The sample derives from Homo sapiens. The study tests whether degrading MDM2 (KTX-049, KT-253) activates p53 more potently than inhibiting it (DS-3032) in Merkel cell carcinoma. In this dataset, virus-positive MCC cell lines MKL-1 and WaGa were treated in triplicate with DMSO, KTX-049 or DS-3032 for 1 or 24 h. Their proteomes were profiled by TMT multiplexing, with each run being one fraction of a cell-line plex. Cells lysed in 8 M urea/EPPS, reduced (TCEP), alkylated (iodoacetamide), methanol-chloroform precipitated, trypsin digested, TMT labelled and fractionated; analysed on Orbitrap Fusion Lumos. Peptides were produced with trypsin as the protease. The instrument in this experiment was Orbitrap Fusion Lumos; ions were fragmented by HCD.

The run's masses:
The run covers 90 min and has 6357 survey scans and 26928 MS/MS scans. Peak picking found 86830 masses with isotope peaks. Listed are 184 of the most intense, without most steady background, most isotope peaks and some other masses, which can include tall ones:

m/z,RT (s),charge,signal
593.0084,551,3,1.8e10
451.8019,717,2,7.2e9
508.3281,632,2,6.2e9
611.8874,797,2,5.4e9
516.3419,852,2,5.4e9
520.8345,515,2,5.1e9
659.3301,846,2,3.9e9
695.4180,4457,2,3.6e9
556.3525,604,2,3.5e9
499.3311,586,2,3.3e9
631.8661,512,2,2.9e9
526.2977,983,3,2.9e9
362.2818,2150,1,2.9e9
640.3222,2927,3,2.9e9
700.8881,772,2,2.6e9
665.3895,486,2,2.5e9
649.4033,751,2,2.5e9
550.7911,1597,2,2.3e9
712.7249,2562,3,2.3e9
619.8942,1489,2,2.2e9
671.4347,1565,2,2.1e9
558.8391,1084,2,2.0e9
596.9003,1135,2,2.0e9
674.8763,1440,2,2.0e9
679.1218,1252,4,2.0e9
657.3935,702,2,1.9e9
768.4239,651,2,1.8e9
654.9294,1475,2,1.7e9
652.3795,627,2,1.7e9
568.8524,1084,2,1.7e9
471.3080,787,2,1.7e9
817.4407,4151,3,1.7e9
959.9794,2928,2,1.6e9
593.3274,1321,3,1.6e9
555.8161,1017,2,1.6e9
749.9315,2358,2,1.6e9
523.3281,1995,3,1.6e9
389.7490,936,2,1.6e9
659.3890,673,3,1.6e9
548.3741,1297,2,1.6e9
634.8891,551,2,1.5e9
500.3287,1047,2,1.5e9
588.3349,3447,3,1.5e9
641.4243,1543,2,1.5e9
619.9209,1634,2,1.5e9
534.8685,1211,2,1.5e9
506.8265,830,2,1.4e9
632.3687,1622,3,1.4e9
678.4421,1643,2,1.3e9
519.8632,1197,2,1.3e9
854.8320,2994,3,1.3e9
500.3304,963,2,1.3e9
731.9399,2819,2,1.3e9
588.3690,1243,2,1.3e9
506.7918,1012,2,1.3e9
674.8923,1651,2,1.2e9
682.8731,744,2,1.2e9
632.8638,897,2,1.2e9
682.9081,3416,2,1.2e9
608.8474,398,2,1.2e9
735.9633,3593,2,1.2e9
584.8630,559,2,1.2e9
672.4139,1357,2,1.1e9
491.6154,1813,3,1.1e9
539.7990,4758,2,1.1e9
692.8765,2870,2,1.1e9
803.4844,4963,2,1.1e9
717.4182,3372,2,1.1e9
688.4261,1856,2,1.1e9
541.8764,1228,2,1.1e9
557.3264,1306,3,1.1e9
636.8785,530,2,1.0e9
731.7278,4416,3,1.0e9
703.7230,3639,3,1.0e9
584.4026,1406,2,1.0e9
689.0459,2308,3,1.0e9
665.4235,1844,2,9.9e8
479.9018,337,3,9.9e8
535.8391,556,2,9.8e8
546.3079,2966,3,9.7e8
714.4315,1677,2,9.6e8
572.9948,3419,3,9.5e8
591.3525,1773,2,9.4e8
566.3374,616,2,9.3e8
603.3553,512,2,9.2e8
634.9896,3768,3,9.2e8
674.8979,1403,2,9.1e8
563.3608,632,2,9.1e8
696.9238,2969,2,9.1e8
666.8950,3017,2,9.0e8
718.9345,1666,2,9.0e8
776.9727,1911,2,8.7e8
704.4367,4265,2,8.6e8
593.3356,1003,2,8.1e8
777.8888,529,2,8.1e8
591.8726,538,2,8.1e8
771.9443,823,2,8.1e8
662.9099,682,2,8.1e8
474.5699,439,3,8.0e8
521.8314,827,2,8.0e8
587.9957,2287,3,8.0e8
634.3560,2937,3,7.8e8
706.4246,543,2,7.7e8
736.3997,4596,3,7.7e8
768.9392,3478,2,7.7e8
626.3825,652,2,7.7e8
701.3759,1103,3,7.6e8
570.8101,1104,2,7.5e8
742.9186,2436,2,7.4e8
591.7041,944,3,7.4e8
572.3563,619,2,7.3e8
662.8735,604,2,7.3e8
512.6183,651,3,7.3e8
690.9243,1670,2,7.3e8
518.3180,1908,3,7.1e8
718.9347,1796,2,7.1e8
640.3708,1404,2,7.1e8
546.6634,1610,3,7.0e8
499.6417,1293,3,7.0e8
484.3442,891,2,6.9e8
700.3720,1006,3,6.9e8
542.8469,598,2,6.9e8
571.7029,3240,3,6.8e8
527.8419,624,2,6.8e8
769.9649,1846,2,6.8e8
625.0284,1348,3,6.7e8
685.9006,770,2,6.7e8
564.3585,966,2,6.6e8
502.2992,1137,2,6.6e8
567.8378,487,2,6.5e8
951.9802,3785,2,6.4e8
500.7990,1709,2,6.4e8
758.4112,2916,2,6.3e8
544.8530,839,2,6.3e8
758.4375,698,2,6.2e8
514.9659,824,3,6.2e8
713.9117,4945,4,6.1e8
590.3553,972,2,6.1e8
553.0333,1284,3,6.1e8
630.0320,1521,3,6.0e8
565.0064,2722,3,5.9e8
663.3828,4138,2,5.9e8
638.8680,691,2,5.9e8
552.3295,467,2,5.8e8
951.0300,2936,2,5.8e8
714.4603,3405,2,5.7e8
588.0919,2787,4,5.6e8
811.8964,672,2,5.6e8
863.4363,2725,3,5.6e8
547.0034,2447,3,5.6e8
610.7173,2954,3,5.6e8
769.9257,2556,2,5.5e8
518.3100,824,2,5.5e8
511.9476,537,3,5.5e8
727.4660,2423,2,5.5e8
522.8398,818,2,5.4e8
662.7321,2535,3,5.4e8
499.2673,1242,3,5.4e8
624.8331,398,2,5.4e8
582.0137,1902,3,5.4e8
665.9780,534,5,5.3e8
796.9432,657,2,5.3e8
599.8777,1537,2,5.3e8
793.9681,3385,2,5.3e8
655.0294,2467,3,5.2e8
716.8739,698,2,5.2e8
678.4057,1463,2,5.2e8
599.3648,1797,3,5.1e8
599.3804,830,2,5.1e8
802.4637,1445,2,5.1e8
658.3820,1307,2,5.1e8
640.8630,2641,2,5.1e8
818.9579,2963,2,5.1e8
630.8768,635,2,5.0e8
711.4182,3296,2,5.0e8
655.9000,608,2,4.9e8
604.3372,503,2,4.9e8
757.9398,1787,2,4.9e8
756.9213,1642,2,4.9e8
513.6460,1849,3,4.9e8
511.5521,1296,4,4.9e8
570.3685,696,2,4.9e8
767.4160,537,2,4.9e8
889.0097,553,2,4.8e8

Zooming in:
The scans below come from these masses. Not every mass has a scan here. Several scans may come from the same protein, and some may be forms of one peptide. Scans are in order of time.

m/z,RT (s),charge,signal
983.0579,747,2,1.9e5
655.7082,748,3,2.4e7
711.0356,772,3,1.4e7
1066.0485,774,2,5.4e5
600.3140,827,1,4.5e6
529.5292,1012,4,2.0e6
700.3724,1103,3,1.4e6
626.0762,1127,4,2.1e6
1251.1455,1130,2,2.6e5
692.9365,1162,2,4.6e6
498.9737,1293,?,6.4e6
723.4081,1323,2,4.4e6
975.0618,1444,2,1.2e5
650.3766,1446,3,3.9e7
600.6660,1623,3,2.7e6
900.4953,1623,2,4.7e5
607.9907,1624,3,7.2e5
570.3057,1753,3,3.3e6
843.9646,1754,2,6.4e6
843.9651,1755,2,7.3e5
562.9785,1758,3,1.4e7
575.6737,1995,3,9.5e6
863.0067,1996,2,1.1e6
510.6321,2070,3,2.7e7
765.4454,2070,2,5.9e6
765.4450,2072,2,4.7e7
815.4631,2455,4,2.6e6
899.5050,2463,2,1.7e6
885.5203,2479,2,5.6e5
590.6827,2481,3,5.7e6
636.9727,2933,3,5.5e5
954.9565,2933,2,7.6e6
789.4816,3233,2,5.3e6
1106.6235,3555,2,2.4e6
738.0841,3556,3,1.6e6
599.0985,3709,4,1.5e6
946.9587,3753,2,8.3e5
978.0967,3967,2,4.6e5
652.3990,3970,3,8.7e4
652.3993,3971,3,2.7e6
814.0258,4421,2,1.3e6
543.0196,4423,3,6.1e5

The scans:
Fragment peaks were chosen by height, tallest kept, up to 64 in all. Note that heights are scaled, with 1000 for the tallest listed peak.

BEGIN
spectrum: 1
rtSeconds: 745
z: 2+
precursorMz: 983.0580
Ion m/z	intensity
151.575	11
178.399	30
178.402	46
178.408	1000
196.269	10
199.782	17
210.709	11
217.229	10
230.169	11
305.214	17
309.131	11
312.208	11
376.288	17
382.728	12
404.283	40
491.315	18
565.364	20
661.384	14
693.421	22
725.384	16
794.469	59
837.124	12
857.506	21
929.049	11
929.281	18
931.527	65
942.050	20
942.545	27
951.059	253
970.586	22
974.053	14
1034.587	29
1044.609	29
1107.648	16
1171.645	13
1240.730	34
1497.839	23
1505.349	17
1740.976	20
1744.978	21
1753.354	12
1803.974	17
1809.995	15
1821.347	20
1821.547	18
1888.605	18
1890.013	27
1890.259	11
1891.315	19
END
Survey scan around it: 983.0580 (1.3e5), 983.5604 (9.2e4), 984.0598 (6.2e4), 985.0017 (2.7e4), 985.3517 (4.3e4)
Peak annotations: 565.364 (y2), 693.421 (y3), 794.469 (y4), 931.527 (y5), 1044.609 (y6), 1240.730 (y8), 404.283 (b1), 491.315 (b2), 725.384 (b4), 1034.587 (b7), 1171.645 (b8), 1497.839 (y11-CH4SO), 661.384 (b4-CH4SO), 857.506 (b6-CH4SO), 970.586 (b7-CH4SO), 1107.648 (b8-CH4SO), 376.288 (a1), 951.059 (precursor-CH4SO(2+)), 974.053 (precursor-H2O(2+)), 305.214 (cleaved tag)
Best match: (+304.21)-VSM(+15.99)SPVLHTQNK(+304.21) [0.99]
Source protein: Nuclear pore membrane glycoprotein 210 (NUP210, Q8TEM1)

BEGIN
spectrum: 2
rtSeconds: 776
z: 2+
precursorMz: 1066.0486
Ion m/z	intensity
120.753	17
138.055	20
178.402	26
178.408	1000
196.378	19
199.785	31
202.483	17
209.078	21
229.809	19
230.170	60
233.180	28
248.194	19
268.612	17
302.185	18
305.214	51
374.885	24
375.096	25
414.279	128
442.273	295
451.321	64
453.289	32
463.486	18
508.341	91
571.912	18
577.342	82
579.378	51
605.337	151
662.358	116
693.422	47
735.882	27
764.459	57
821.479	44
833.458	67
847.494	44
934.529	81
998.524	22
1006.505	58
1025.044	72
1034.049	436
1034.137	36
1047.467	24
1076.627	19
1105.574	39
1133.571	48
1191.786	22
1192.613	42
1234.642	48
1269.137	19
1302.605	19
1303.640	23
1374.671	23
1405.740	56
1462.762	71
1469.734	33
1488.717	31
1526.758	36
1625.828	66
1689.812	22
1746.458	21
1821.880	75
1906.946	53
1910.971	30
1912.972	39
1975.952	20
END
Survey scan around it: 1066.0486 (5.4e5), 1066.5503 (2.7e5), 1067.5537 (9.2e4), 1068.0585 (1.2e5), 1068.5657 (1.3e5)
Peak annotations: 451.321 (y1), 508.341 (y2), 579.378 (y3), 693.422 (y4), 764.459 (y5), 998.524 (y7), 1469.734 (y11), 1526.758 (y12), 1689.812 (y13), 442.273 (b1), 605.337 (b2), 662.358 (b3), 1133.571 (b7), 847.494 (y6-CH4SO), 934.529 (y7-CH4SO), 1405.740 (y11-CH4SO), 1462.762 (y12-CH4SO), 1625.828 (y13-CH4SO), 1303.640 (b9-CH4SO), 1374.671 (b10-CH4SO), 1488.717 (b11-CH4SO), 414.279 (a1), 577.342 (a2), 1105.574 (a7), 1034.049 (precursor-CH4SO(2+)), 305.214 (cleaved tag)
Best match: (+304.21)-HYGPGW(+31.99)VSM(+15.99)ANAGK(+304.21) [0.85]; alternatively other [0.15]
Source protein: Peptidyl-prolyl cis-trans isomerase B (PPIB, P23284)

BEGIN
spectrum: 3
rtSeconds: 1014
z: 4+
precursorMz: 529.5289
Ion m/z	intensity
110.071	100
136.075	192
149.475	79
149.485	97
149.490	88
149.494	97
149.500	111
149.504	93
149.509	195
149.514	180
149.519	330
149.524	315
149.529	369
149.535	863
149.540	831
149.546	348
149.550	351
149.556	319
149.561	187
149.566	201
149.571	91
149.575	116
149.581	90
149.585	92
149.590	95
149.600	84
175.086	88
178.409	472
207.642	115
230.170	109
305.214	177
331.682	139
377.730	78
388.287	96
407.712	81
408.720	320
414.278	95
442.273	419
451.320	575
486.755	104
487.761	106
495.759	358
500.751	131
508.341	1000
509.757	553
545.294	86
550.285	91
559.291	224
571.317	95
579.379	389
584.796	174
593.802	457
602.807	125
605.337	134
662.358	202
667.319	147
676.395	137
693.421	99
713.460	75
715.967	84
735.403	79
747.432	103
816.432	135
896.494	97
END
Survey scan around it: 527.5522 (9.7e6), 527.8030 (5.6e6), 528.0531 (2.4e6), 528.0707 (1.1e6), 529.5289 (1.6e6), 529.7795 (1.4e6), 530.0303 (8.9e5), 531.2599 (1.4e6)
Relative to scan 2, the neutral mass is about 16.00 Da lighter. Recurring here: that scan's b1, b2, b3, y1, y2, y3 and y4.
Peak annotations: 451.320 (y1), 508.341 (y2), 579.379 (y3), 693.421 (y4), 442.273 (b1), 605.337 (b2), 662.358 (b3), 331.682 (b3(2+)), 816.432 (b5), 408.720 (b5(2+)), 509.757 (b6(2+)), 559.291 (b7(2+)), 602.807 (b8(2+)), 676.395 (y4-NH3), 747.432 (y5-NH3), 500.751 (b6-H2O(2+)), 550.285 (b7-H2O(2+)), 593.802 (b8-H2O(2+)), 667.319 (b9-H2O(2+)), 414.278 (a1), 110.071 (imm(H)), 136.075 (imm(Y)), 305.214 (cleaved tag)
Best match: (+304.21)-HYGPGW(+15.99)VSM(+15.99)ANAGK(+304.21) [0.90]
Source protein: Peptidyl-prolyl cis-trans isomerase B (PPIB, P23284)

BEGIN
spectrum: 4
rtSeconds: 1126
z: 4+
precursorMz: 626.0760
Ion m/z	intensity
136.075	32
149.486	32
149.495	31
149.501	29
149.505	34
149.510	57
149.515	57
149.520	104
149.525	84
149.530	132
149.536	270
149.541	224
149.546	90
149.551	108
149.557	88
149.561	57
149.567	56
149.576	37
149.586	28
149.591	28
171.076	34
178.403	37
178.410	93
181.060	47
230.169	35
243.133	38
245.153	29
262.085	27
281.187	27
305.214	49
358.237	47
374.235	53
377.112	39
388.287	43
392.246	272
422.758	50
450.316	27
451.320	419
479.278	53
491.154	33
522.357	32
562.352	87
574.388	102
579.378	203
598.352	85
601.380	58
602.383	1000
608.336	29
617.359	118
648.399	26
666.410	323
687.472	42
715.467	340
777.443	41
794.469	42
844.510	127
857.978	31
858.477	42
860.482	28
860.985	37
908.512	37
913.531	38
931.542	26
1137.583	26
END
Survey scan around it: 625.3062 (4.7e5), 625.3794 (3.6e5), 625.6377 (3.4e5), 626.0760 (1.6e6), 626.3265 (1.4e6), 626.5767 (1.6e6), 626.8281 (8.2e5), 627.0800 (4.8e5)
Peak annotations: 451.320 (y1), 579.378 (y2), 666.410 (y3), 794.469 (y4), 908.512 (y5), 1137.583 (y7), 392.246 (b1), 602.383 (b3), 715.467 (b4), 844.510 (b5), 931.542 (b6), 562.352 (y2-NH3), 648.399 (y3-H2O), 777.443 (y4-NH3), 913.531 (b6-H2O), 574.388 (a3), 687.472 (a4), 243.133 (IE internal), 262.085 (NM(+15.99) internal), 377.112 (NM(+15.99)D internal), 491.154 (NM(+15.99)DN internal), 305.214 (cleaved tag)
Best match: (+304.21)-SPLIESTANM(+15.99)DNNQSQK(+304.21) [0.99]
Source protein: Protein phosphatase 1 regulatory subunit 12A (PPP1R12A, O14974)

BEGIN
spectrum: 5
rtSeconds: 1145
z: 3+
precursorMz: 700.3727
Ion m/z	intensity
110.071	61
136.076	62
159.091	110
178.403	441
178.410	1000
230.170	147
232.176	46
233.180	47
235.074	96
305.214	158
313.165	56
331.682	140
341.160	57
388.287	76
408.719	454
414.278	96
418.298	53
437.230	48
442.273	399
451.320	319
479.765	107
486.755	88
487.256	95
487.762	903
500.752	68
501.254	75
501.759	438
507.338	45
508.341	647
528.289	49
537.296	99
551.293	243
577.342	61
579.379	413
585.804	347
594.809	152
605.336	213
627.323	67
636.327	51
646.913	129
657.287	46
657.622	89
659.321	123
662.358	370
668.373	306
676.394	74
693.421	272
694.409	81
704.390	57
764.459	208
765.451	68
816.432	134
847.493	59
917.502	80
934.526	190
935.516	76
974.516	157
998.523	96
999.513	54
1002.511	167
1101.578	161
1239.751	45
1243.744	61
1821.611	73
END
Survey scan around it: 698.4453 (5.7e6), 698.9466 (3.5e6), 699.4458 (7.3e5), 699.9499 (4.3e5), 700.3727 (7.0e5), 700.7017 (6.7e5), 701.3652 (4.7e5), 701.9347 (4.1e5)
Against scan 3, the neutral mass is about 15.99 Da lighter. Shared peaks include that scan's b3, b3(2+), b5, b5(2+), y1, y2, y3 and y4. Shifted by that mass, divided by the ion's charge: that scan's b6(2+) to 501.759, b7(2+) to 551.293, b8(2+) to 594.809.
Peak annotations: 451.320 (y1), 508.341 (y2), 579.379 (y3), 693.421 (y4), 764.459 (y5), 998.523 (y7), 442.273 (b1), 605.336 (b2), 662.358 (b3), 331.682 (b3(2+)), 816.432 (b5), 408.719 (b5(2+)), 1002.511 (b6), 501.759 (b6(2+)), 1101.578 (b7), 551.293 (b7(2+)), 594.809 (b8(2+)), 676.394 (y4-NH3), 847.493 (y6-CH4SO), 934.526 (y7-CH4SO), 585.804 (b8-H2O(2+)), 659.321 (b9-H2O(2+)), 414.278 (a1), 577.342 (a2), 974.516 (a6), 235.074 (SM(+15.99) internal), 341.160 (PGW internal), 110.071 (imm(H)), 136.076 (imm(Y)), 159.091 (imm(W)), 305.214 (cleaved tag)
Best match: (+304.21)-HYGPGWVSM(+15.99)ANAGK(+304.21) [0.99]
Source protein: Peptidyl-prolyl cis-trans isomerase B (PPIB, P23284)

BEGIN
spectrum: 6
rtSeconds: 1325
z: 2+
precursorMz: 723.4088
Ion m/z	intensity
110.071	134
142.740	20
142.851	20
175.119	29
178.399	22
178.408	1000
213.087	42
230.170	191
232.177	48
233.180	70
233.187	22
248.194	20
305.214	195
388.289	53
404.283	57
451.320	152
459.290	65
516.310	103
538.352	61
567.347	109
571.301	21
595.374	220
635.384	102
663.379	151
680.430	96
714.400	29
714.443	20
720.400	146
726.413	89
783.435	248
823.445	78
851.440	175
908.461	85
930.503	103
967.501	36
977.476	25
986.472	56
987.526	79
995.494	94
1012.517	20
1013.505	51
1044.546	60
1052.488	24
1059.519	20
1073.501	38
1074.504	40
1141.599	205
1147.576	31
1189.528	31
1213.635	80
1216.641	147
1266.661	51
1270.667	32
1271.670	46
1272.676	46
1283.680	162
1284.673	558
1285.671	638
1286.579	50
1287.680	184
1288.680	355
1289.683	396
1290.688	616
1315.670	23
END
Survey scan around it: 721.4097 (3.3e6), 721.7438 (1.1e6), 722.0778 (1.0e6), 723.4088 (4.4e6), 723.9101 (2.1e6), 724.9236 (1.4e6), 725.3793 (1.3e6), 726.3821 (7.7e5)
Peak annotations: 451.320 (y1), 538.352 (y2), 595.374 (y3), 726.413 (y4), 783.435 (y5), 930.503 (y6), 987.526 (y7), 1044.546 (y8), 459.290 (b2), 516.310 (b3), 663.379 (b4), 720.400 (b5), 851.440 (b6), 908.461 (b7), 995.494 (b8), 977.476 (b8-H2O), 635.384 (a4), 823.445 (a6), 967.501 (a8), 714.400 (precursor-H2O(2+)), 305.214 (cleaved tag)
Best match: (+304.21)-PGGFGMGSK(+304.21) [0.99]
Source protein: Auxilin (DNAJC6, O75061)

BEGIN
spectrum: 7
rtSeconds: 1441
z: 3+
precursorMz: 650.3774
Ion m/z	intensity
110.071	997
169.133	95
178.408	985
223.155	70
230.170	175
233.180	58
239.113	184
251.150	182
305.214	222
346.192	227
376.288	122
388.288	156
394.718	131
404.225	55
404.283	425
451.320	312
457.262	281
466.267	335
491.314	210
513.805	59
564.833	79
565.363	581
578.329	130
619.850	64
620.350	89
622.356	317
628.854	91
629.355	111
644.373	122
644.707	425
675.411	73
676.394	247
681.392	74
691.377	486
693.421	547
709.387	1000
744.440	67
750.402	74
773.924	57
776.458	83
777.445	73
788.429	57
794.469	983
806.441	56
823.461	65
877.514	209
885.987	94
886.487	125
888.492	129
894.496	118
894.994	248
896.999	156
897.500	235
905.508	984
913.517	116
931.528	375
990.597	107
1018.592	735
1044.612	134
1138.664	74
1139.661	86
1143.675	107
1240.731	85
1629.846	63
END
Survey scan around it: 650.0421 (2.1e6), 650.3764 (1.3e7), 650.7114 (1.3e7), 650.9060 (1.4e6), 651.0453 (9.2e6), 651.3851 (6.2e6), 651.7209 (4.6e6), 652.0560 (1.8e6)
Compared with scan 1, this peptide measures about 15.99 Da lighter. Shared peaks include that scan's b1, b2, y2, y3, y4, y5, y6 and y8. Shifted by that mass: scan 1's b4 to 709.387, b7 to 1018.592.
Peak annotations: 451.320 (y1), 565.363 (y2), 693.421 (y3), 794.469 (y4), 931.528 (y5), 466.267 (y5(2+)), 1044.612 (y6), 1143.675 (y7), 1240.731 (y8), 404.283 (b1), 491.314 (b2), 622.356 (b3), 709.387 (b4), 806.441 (b5), 905.508 (b6), 1018.592 (b7), 578.329 (b8(2+)), 628.854 (b9(2+)), 675.411 (y3-H2O), 676.394 (y3-NH3), 776.458 (y4-H2O), 777.445 (y4-NH3), 913.517 (y5-H2O), 457.262 (y5-H2O(2+)), 513.805 (y6-H2O(2+)), 691.377 (b4-H2O), 788.429 (b5-H2O), 619.850 (b9-H2O(2+)), 376.288 (a1), 681.392 (a4), 877.514 (a6), 990.597 (a7), 644.373 (precursor-H2O(3+)), 644.707 (precursor-NH3(3+)), 223.155 (LH-CO internal), 239.113 (HT internal), 251.150 (LH internal), 110.071 (imm(H)), 305.214 (cleaved tag), 620.350 (b9-H2O(2+) M+1), 629.355 (b9(2+) M+1)
Best match: (+304.21)-VSMSPVLHTQNK(+304.21) [0.99]
Source protein: Nuclear pore membrane glycoprotein 210 (NUP210, Q8TEM1)

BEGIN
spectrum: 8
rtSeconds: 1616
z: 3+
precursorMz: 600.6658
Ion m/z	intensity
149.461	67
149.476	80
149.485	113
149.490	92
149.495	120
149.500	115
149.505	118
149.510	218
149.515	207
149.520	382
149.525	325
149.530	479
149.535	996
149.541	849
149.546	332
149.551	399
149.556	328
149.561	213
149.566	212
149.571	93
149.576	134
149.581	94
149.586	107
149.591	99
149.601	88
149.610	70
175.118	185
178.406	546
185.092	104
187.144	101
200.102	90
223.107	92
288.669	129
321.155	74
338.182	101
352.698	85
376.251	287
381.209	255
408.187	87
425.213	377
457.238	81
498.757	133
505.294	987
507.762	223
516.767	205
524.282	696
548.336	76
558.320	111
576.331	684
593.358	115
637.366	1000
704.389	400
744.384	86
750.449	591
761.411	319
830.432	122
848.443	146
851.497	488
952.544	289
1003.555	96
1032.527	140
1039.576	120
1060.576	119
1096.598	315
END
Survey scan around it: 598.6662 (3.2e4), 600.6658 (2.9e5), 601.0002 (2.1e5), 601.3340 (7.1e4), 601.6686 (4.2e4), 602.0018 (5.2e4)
Peak annotations: 175.118 (y1), 338.182 (y2), 425.213 (y3), 524.282 (y4), 637.366 (y5), 750.449 (y6), 851.497 (y7), 952.544 (y8), 1039.576 (y9), 1096.598 (y10), 376.251 (b1), 505.294 (b2), 576.331 (b3), 704.389 (b4), 761.411 (b5), 848.443 (b6), 321.155 (y2-NH3), 408.187 (y3-NH3), 558.320 (b3-H2O), 744.384 (b5-NH3), 830.432 (b6-H2O), 1032.527 (b8-H2O), 548.336 (a3), 200.102 (AQ internal)
Best match: (+304.21)-AEAQGSTTLLVSYR [0.99]
Source protein: Nuclear pore membrane glycoprotein 210 (NUP210, Q8TEM1)

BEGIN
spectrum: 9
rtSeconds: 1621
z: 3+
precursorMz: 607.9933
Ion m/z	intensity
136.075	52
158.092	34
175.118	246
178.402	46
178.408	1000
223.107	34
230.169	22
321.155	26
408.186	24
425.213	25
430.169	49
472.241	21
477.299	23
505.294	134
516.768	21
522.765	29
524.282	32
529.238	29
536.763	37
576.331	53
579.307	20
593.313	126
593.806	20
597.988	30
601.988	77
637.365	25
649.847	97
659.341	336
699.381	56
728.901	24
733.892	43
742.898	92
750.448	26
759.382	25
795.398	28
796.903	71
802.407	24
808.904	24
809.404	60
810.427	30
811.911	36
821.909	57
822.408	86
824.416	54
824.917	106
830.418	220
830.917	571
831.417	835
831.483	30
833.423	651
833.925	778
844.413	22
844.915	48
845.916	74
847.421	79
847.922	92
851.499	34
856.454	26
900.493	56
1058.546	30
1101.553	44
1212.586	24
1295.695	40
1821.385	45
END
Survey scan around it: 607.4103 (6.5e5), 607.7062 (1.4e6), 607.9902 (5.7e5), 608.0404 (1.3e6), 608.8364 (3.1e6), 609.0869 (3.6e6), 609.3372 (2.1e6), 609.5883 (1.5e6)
Peak annotations: none
Best match: no reliable match

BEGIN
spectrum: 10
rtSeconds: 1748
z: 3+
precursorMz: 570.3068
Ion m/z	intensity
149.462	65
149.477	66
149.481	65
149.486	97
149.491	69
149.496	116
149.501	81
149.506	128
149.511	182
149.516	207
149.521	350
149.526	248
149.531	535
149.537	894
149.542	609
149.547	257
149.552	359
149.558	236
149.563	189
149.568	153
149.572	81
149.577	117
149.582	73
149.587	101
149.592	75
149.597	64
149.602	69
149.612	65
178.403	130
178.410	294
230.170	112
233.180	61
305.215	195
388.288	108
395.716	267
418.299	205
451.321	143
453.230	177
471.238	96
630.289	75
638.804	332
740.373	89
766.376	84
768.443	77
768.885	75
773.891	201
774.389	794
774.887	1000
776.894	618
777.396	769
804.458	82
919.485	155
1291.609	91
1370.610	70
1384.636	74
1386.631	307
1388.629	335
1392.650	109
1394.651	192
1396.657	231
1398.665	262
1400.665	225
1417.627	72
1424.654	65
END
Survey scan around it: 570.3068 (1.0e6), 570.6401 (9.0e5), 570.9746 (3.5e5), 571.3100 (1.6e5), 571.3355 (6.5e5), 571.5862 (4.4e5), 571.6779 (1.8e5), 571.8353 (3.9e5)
Peak annotations: none
Best match: none found

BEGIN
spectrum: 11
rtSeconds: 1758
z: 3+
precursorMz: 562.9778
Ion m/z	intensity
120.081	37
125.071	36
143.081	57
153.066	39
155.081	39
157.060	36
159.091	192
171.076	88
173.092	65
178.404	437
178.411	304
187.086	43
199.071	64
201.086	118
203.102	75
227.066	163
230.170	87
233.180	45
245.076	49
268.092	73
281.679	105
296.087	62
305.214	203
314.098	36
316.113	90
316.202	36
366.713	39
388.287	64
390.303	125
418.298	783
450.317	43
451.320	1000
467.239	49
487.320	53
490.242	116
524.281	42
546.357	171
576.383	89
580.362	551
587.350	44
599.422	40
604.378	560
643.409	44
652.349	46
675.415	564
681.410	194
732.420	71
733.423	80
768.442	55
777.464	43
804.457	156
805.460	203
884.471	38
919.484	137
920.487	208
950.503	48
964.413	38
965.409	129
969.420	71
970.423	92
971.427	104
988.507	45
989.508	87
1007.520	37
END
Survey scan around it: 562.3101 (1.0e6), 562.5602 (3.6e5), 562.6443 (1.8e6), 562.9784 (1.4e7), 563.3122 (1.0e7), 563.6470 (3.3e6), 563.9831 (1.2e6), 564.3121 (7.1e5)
Peak annotations: 451.320 (y1), 580.362 (y2), 681.410 (y3), 768.442 (y4), 418.298 (b1), 604.378 (b2), 675.415 (b3), 804.457 (b4), 919.484 (b5), 281.679 (y2-H2O(2+)), 988.507 (b6-H2O), 390.303 (a1), 576.383 (a2), 173.092 (AE-CO internal), 201.086 (AE internal), 227.066 (ED-H2O internal), 245.076 (ED internal), 316.113 (AED internal), 159.091 (imm(W)), 305.214 (cleaved tag)
Best match: (+304.21)-LWAEDSTEK(+304.21) [0.99]
Source protein: Protein phosphatase 1 regulatory subunit 12A (PPP1R12A, O14974)

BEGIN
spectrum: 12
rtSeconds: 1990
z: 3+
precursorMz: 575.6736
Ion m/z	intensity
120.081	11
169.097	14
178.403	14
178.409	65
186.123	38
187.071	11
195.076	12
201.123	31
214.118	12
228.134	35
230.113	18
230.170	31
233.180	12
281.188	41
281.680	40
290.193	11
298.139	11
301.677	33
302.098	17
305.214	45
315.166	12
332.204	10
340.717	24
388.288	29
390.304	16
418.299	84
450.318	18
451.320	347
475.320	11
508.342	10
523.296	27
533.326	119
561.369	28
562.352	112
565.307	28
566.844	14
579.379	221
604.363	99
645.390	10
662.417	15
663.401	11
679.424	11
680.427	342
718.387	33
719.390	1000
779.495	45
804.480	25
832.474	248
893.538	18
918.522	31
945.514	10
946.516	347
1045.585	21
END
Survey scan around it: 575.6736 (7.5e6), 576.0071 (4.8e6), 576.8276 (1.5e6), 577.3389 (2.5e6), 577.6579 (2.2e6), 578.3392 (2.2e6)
Peak annotations: 451.320 (y1), 579.379 (y2), 290.193 (y2(2+)), 680.427 (y3), 340.717 (y3(2+)), 779.495 (y4), 893.538 (y5), 418.299 (b1), 533.326 (b2), 604.363 (b3), 719.390 (b4), 832.474 (b5), 946.516 (b6), 1045.585 (b7), 561.369 (y2-H2O), 562.352 (y2-NH3), 281.680 (y2-NH3(2+)), 662.417 (y3-H2O), 663.401 (y3-NH3), 332.204 (y3-NH3(2+)), 390.304 (a1), 804.480 (a5), 918.522 (a6), 186.123 (NV-CO internal), 187.071 (DA internal), 201.123 (VT internal), 214.118 (NV internal), 228.134 (IN internal), 230.113 (TQ internal), 302.098 (DAD internal), 315.166 (NVT internal), 305.214 (cleaved tag)
Best match: (+304.21)-IDADINVTQK(+304.21) [0.99]
Source protein: Isoform 2 of Rab-like protein 2A (RABL2A, Q9UBK7-2)

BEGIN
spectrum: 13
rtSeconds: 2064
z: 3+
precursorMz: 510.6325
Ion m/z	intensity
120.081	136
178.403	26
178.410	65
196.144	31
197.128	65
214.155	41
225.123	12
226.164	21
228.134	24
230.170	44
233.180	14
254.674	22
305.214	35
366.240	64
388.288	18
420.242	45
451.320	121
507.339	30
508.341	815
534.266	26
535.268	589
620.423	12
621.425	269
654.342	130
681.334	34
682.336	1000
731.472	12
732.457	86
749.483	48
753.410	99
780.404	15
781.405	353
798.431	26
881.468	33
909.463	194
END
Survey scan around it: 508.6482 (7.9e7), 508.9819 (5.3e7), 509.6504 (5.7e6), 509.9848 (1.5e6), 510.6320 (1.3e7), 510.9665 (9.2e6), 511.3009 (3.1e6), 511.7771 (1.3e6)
Peak annotations: 451.320 (y1), 226.164 (y1(2+)), 508.341 (y2), 254.674 (y2(2+)), 621.425 (y3), 749.483 (y4), 420.242 (b1), 535.268 (b2), 682.336 (b3), 781.405 (b4), 909.463 (b5), 731.472 (y4-H2O), 732.457 (y4-NH3), 654.342 (a3), 753.410 (a4), 881.468 (a5), 228.134 (VQ internal), 120.081 (imm(F)), 305.214 (cleaved tag)
Best match: (+304.21)-DDFVQIGK(+304.21) [0.99]
Source protein: Nuclear pore membrane glycoprotein 210 (NUP210, Q8TEM1)

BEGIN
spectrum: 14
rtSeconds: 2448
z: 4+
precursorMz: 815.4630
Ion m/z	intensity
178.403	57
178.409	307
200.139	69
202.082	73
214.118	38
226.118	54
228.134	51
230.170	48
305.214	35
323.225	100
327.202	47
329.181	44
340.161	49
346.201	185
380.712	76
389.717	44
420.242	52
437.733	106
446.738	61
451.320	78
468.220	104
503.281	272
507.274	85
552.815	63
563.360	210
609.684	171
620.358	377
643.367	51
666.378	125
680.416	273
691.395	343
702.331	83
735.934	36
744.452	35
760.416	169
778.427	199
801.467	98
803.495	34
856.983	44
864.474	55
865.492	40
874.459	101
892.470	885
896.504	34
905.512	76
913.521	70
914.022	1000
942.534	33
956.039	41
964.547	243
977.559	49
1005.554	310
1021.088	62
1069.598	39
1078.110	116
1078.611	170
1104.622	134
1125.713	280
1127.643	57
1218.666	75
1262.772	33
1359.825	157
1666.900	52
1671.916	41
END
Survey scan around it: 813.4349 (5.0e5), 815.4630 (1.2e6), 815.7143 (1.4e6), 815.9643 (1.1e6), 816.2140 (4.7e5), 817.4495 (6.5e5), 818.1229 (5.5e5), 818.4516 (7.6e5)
Peak annotations: none
Best match: unidentified

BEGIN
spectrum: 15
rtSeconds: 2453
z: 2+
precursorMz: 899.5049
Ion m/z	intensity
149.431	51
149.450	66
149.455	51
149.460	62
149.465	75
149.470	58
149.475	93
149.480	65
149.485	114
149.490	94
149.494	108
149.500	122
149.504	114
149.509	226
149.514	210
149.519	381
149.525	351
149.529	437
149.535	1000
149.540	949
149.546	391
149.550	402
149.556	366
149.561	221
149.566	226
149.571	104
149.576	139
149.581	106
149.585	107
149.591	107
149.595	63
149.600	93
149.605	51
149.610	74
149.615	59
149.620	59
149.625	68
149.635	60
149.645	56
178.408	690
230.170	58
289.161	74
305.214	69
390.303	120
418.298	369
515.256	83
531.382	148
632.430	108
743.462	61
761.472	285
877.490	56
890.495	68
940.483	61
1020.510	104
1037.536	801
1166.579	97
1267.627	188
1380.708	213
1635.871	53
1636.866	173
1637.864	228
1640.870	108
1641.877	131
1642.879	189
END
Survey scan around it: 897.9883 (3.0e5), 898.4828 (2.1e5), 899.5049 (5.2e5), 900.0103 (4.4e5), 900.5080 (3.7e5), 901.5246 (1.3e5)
Peak annotations: 1037.536 (y6), 1166.579 (y7), 1267.627 (y8), 1380.708 (y9), 418.298 (b1), 531.382 (b2), 632.430 (b3), 761.472 (b4), 1020.510 (y6-NH3), 743.462 (b4-H2O), 390.303 (a1), 890.495 (precursor-H2O(2+)), 305.214 (cleaved tag)
Best match: (+304.21)-ILTEC(+57.02)PSQNK(+304.21) [0.55]; alternatively other [0.45]

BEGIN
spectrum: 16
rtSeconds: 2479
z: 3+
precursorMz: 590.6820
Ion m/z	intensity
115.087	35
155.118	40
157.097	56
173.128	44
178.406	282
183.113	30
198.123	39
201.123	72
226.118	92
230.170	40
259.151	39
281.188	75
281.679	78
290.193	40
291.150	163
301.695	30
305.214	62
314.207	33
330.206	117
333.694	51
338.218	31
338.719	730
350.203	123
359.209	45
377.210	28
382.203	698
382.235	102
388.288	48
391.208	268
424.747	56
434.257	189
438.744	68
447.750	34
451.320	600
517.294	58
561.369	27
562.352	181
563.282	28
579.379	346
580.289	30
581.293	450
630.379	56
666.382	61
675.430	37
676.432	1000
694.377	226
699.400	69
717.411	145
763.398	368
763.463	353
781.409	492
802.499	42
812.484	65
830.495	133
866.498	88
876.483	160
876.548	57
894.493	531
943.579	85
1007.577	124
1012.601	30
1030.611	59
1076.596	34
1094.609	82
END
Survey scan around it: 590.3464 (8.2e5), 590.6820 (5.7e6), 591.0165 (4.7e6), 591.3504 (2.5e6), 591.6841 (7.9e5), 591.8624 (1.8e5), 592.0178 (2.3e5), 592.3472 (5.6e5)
Peak annotations: 451.320 (y1), 579.379 (y2), 290.193 (y2(2+)), 676.432 (y3), 338.719 (y3(2+)), 763.463 (y4), 382.235 (y4(2+)), 876.548 (y5), 434.257 (b1), 581.293 (b2), 694.377 (b3), 781.409 (b4), 894.493 (b5), 1007.577 (b6), 1094.609 (b7), 561.369 (y2-H2O), 562.352 (y2-NH3), 281.679 (y2-NH3(2+)), 330.206 (y3-NH3(2+)), 517.294 (b2-CH4SO), 563.282 (b2-H2O), 630.379 (b3-CH4SO), 717.411 (b4-CH4SO), 763.398 (b4-H2O), 830.495 (b5-CH4SO), 876.483 (b5-H2O), 943.579 (b6-CH4SO), 1030.611 (b7-CH4SO), 1076.596 (b7-H2O), 666.382 (a3), 866.498 (a5), 173.128 (IS-CO internal), 183.113 (IS-H2O internal), 198.123 (PQ-CO internal), 201.123 (IS internal), 226.118 (PQ internal), 314.207 (ISL internal), 305.214 (cleaved tag)
Best match: (+304.21)-EM(+15.99)ISLLSPQK(+304.21) [0.99]
Source protein: Afadin- and alpha-actinin-binding protein (SSX2IP, Q9Y2D8)

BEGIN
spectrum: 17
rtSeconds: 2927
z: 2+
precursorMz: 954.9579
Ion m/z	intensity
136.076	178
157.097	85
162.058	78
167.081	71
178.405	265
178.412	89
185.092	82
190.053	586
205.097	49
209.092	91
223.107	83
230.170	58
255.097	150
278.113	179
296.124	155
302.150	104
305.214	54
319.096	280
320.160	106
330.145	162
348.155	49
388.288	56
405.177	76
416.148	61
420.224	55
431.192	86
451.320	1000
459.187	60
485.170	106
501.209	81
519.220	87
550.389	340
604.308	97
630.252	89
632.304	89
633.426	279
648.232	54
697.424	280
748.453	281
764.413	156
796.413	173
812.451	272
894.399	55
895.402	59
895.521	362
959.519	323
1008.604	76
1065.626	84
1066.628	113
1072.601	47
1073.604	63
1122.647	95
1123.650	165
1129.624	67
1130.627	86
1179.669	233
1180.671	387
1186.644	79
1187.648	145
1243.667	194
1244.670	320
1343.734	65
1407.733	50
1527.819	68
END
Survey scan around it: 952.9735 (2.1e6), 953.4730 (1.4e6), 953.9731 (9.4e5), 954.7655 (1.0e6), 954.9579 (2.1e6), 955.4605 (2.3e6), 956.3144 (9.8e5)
Peak annotations: 451.320 (y1), 550.389 (y2), 697.424 (y3), 812.451 (y4), 959.519 (y5), 1072.601 (y6), 1129.624 (y7), 1186.644 (y8), 1243.667 (y9), 190.053 (b1), 319.096 (b2), 416.148 (b3), 633.426 (y3-CH4SO), 748.453 (y4-CH4SO), 895.521 (y5-CH4SO), 1008.604 (y6-CH4SO), 1065.626 (y7-CH4SO), 1122.647 (y8-CH4SO), 1179.669 (y9-CH4SO), 255.097 (b2-CH4SO), 485.170 (b4-H2O), 648.232 (b5-H2O), 162.058 (a1), 278.113 (YGG internal), 330.145 (PSY-H2O internal), 348.155 (PSY internal), 405.177 (PSYG internal), 519.220 (PSYGGG internal), 136.076 (imm(Y)), 305.214 (cleaved tag), 1130.627 (y7 M+1)
Best match: (+42.01)-M(+15.99)EPSYGGGLFDM(+15.99)VK(+304.21) [0.99]
Source protein: Auxilin (DNAJC6, O75061)

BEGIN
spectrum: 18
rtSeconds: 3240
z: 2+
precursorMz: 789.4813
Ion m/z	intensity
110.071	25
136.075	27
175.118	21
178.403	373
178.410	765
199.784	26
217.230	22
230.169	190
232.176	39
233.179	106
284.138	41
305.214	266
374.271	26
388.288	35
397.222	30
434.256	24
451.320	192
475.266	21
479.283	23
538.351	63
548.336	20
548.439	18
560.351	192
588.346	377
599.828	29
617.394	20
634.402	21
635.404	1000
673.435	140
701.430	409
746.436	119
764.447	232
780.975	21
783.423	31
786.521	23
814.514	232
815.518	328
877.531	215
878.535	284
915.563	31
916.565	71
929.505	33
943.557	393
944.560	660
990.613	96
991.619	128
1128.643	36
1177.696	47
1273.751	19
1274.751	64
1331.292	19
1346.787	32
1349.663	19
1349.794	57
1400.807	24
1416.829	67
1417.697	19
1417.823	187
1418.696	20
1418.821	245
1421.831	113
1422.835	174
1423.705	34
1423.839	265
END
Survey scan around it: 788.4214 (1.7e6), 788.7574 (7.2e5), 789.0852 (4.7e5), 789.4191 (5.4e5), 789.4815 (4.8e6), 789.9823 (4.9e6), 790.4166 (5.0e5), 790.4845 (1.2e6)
Peak annotations: 451.320 (y1), 538.351 (y2), 635.404 (y3), 764.447 (y4), 877.531 (y5), 990.613 (y6), 588.346 (b2), 701.430 (b3), 814.514 (b4), 943.557 (b5), 617.394 (y3-H2O), 746.436 (y4-H2O), 374.271 (a1), 560.351 (a2), 673.435 (a3), 786.521 (a4), 915.563 (a5), 305.214 (cleaved tag)
Best match: (+304.21)-PWILEPSK(+304.21) [0.99]
Source protein: Nuclear pore membrane glycoprotein 210 (NUP210, Q8TEM1)

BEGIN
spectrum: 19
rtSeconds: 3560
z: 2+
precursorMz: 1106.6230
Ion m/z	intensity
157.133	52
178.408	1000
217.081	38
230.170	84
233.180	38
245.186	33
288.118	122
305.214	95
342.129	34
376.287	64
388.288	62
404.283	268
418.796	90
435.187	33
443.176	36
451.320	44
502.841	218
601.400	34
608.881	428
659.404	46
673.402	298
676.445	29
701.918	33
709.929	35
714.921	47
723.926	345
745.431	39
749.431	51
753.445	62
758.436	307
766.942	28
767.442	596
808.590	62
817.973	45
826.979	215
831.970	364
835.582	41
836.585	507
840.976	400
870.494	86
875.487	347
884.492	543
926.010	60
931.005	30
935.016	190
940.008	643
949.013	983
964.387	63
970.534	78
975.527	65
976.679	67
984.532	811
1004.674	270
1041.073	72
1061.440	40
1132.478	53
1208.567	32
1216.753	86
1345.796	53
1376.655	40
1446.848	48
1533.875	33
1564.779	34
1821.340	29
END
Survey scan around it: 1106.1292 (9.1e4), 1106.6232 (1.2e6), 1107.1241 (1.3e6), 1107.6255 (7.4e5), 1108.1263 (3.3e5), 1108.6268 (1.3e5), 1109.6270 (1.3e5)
Peak annotations: 245.186 (y2), 1208.567 (y11), 1376.655 (y13), 404.283 (b1), 836.585 (b2), 1004.674 (b4), 1216.753 (b6), 1345.796 (b7), 673.402 (b7(2+)), 1446.848 (b8), 723.926 (b8(2+)), 1533.875 (b9), 767.442 (b9(2+)), 840.976 (b10(2+)), 884.492 (b11(2+)), 949.013 (b12(2+)), 984.532 (b13(2+)), 1041.073 (b14(2+)), 714.921 (b8-H2O(2+)), 758.436 (b9-H2O(2+)), 831.970 (b10-H2O(2+)), 875.487 (b11-H2O(2+)), 940.008 (b12-H2O(2+)), 975.527 (b13-H2O(2+)), 376.287 (a1), 808.590 (a2), 976.679 (a4), 217.081 (SE internal), 288.118 (SEA internal), 342.129 (PDE internal), 435.187 (FSEA internal), 443.176 (PDET internal), 601.400 (K(+304.21)PA internal), 305.214 (cleaved tag)
Best match: (+304.21)-VK(+304.21)PAPDETSFSEALL [0.99]
Source protein: Interleukin enhancer-binding factor 2 (ILF2, Q12905)

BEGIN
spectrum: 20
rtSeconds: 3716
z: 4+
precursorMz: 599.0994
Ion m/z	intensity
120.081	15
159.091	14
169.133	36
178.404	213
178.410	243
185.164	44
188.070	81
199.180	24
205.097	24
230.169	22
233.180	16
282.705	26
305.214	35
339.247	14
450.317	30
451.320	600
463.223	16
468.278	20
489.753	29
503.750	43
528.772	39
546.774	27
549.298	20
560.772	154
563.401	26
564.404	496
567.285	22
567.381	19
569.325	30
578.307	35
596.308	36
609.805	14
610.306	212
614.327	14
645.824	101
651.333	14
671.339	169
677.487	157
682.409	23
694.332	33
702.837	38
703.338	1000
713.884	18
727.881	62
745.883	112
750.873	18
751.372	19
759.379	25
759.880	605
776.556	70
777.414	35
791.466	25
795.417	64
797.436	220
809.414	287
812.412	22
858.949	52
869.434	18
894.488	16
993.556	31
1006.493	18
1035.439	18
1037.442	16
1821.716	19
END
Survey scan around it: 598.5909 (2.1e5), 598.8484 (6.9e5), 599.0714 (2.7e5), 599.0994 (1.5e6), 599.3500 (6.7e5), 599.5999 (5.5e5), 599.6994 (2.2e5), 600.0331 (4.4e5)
Peak annotations: 451.320 (y1), 564.404 (y2), 282.705 (y2(2+)), 677.487 (y3), 339.247 (y3(2+)), 776.556 (y4), 812.412 (b5), 869.434 (b6), 1006.493 (b7), 503.750 (b7(2+)), 560.772 (b8(2+)), 610.306 (b9(2+)), 645.824 (b10(2+)), 703.338 (b11(2+)), 759.880 (b12(2+)), 809.414 (b13(2+)), 858.949 (b14(2+)), 694.332 (b11-H2O(2+)), 750.873 (b12-H2O(2+)), 751.372 (b12-NH3(2+)), 305.214 (cleaved tag)
Best match: (+304.21)-GTM(+15.99)TTGHNVADLVVILK(+304.21) [0.99]
Source protein: Interleukin enhancer-binding factor 2 (ILF2, Q12905)

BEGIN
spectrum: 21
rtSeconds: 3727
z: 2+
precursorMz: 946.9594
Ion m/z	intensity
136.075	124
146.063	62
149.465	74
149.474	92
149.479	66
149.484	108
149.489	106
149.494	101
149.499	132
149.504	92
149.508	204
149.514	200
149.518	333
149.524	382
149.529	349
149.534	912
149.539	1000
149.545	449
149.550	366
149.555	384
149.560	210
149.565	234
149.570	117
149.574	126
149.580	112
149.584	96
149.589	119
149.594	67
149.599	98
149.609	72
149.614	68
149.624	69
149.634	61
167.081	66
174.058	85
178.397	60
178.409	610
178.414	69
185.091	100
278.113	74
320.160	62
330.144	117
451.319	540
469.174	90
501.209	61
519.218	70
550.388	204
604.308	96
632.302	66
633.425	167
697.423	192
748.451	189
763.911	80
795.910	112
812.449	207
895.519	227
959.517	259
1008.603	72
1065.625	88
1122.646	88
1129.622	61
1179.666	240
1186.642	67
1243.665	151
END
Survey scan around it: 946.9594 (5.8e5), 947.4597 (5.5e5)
Compared with scan 17, this peptide measures about 16.00 Da lighter. The peaks in common include that scan's y1, y2, y3, y4, y5, y7, y8 and y9. Shifted by that mass: that scan's b1 to 174.058.
Peak annotations: 451.319 (y1), 550.388 (y2), 697.423 (y3), 812.449 (y4), 959.517 (y5), 1129.622 (y7), 1186.642 (y8), 1243.665 (y9), 795.910 (y12(2+)), 174.058 (b1), 633.425 (y3-CH4SO), 748.451 (y4-CH4SO), 895.519 (y5-CH4SO), 1008.603 (y6-CH4SO), 1065.625 (y7-CH4SO), 1122.646 (y8-CH4SO), 1179.666 (y9-CH4SO), 763.911 (y12-CH4SO(2+)), 469.174 (b4-H2O), 146.063 (a1), 136.075 (imm(Y))
Best match: (+42.01)-MEPSYGGGLFDM(+15.99)VK(+304.21) [0.99]
Source protein: Auxilin (DNAJC6, O75061)

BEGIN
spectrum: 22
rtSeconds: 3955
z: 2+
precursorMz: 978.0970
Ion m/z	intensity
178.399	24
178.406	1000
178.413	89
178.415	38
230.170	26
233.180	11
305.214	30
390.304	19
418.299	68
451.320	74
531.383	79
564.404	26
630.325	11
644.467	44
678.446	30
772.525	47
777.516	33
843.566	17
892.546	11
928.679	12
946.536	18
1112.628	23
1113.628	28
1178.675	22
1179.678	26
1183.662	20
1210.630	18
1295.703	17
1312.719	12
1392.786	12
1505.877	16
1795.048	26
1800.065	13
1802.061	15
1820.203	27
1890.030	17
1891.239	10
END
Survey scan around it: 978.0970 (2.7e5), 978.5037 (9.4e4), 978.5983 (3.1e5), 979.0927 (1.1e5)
Peak annotations: 451.320 (y1), 564.404 (y2), 678.446 (y3), 777.516 (y4), 892.546 (y5), 1112.628 (y7), 1183.662 (y8), 418.299 (b1), 531.383 (b2), 644.467 (b3), 772.525 (b4), 843.566 (b5), 1178.675 (b8), 390.304 (a1), 305.214 (cleaved tag), 1113.628 (y7 M+1), 1179.678 (b8 M+1)
Best match: (+304.21)-LLIQAGYDVNIK(+304.21) [0.99]
Source protein: Protein phosphatase 1 regulatory subunit 12A (PPP1R12A, O14974)

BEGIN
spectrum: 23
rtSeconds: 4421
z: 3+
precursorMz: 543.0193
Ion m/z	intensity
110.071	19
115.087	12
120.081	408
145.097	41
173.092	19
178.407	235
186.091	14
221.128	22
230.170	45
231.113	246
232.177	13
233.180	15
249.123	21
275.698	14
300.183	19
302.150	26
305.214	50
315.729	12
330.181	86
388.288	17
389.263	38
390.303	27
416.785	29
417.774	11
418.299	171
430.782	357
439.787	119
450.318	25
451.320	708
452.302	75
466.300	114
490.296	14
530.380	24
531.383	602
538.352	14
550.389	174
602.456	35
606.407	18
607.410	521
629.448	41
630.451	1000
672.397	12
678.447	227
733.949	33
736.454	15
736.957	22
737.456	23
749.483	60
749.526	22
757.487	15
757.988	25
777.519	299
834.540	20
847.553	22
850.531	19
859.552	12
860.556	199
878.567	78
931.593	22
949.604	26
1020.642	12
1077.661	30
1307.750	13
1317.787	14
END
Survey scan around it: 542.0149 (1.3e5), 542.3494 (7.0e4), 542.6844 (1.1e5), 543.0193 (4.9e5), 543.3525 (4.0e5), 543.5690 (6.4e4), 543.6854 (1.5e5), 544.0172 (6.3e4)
Peak annotations: 451.320 (y1), 550.389 (y2), 275.698 (y2(2+)), 607.410 (y3), 678.447 (y4), 749.483 (y5), 850.531 (y6), 418.299 (b1), 531.383 (b2), 630.451 (b3), 777.519 (b4), 878.567 (b5), 949.604 (b6), 1020.642 (b7), 1077.661 (b8), 490.296 (y7-H2O(2+)), 860.556 (b5-H2O), 931.593 (b6-H2O), 390.303 (a1), 602.456 (a3), 749.526 (a4), 145.097 (TA-CO internal), 173.092 (TA internal), 221.128 (FT-CO internal), 231.113 (FT-H2O internal), 249.123 (FT internal), 120.081 (imm(F)), 305.214 (cleaved tag)
Best match: (+304.21)-LLVFTAAGVK(+304.21) [0.99]
Source protein: Bifunctional polynucleotide phosphatase/kinase (PNKP, Q96T60)

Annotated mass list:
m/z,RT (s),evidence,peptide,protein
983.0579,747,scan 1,(+304.21)-VSM(+15.99)SPVLHTQNK(+304.21),NUP210
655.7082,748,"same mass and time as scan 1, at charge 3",(+304.21)-VSM(+15.99)SPVLHTQNK(+304.21),NUP210
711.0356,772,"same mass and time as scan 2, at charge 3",(+304.21)-HYGPGW(+31.99)VSM(+15.99)ANAGK(+304.21),PPIB
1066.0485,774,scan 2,(+304.21)-HYGPGW(+31.99)VSM(+15.99)ANAGK(+304.21),PPIB
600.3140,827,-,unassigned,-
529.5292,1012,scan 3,(+304.21)-HYGPGW(+15.99)VSM(+15.99)ANAGK(+304.21),PPIB
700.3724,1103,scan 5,(+304.21)-HYGPGWVSM(+15.99)ANAGK(+304.21),PPIB
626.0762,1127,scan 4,(+304.21)-SPLIESTANM(+15.99)DNNQSQK(+304.21),PPP1R12A
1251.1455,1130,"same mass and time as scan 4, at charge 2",(+304.21)-SPLIESTANM(+15.99)DNNQSQK(+304.21),PPP1R12A
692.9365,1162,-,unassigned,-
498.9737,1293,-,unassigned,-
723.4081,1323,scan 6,(+304.21)-PGGFGMGSK(+304.21),DNAJC6
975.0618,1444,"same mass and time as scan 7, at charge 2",(+304.21)-VSMSPVLHTQNK(+304.21),NUP210
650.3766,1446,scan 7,(+304.21)-VSMSPVLHTQNK(+304.21),NUP210
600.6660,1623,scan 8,(+304.21)-AEAQGSTTLLVSYR,NUP210
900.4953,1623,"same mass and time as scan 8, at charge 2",(+304.21)-AEAQGSTTLLVSYR,NUP210
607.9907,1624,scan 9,unassigned,-
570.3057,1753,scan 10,unassigned,-
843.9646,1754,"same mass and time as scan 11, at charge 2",(+304.21)-LWAEDSTEK(+304.21),PPP1R12A
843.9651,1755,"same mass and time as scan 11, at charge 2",(+304.21)-LWAEDSTEK(+304.21),PPP1R12A
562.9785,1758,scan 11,(+304.21)-LWAEDSTEK(+304.21),PPP1R12A
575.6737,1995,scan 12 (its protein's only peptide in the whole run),(+304.21)-IDADINVTQK(+304.21),RABL2A (rests on one peptide)
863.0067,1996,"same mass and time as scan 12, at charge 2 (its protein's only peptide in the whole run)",(+304.21)-IDADINVTQK(+304.21),RABL2A (rests on one peptide)
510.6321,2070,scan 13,(+304.21)-DDFVQIGK(+304.21),NUP210
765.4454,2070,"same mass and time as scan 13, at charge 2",(+304.21)-DDFVQIGK(+304.21),NUP210
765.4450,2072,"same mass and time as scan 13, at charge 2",(+304.21)-DDFVQIGK(+304.21),NUP210
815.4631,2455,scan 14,unassigned,-
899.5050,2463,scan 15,(+304.21)-ILTEC(+57.02)PSQNK(+304.21) (uncertain),-
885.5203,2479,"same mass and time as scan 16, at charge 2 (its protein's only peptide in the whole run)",(+304.21)-EM(+15.99)ISLLSPQK(+304.21),SSX2IP (rests on one peptide)
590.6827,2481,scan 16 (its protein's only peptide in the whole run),(+304.21)-EM(+15.99)ISLLSPQK(+304.21),SSX2IP (rests on one peptide)
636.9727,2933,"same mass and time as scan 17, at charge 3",(+42.01)-M(+15.99)EPSYGGGLFDM(+15.99)VK(+304.21),DNAJC6
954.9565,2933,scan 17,(+42.01)-M(+15.99)EPSYGGGLFDM(+15.99)VK(+304.21),DNAJC6
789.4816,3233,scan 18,(+304.21)-PWILEPSK(+304.21),NUP210
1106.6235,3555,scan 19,(+304.21)-VK(+304.21)PAPDETSFSEALL,ILF2
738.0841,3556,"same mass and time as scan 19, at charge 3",(+304.21)-VK(+304.21)PAPDETSFSEALL,ILF2
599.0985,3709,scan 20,(+304.21)-GTM(+15.99)TTGHNVADLVVILK(+304.21),ILF2
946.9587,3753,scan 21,(+42.01)-MEPSYGGGLFDM(+15.99)VK(+304.21),DNAJC6
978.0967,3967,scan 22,(+304.21)-LLIQAGYDVNIK(+304.21),PPP1R12A
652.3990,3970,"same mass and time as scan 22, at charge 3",(+304.21)-LLIQAGYDVNIK(+304.21),PPP1R12A
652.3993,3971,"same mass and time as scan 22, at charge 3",(+304.21)-LLIQAGYDVNIK(+304.21),PPP1R12A
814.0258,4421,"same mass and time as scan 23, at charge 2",(+304.21)-LLVFTAAGVK(+304.21),PNKP
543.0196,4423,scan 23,(+304.21)-LLVFTAAGVK(+304.21),PNKP

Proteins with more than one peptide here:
- Scans 1, 7, 8, 13 and 18: 4 peptides of Nuclear pore membrane glycoprotein 210 (NUP210, Q8TEM1). These scans cover residues 612-625, 670-677, 1379-1390 and 1430-1437 of its 1887 residues.
- Scans 4, 11 and 22: 3 peptides of Protein phosphatase 1 regulatory subunit 12A (PPP1R12A, O14974). These scans cover residues 217-228, 299-315 and 613-621 of its 1030 residues.
- Scans 6, 17 and 21: 2 peptides of Auxilin (DNAJC6, O75061). These scans cover residues 14-27 and 645-653 of its 913 residues.
- Scans 19 and 20: 2 peptides of Interleukin enhancer-binding factor 2 (ILF2, Q12905). These scans cover residues 44-58 and 111-127 of its 390 residues.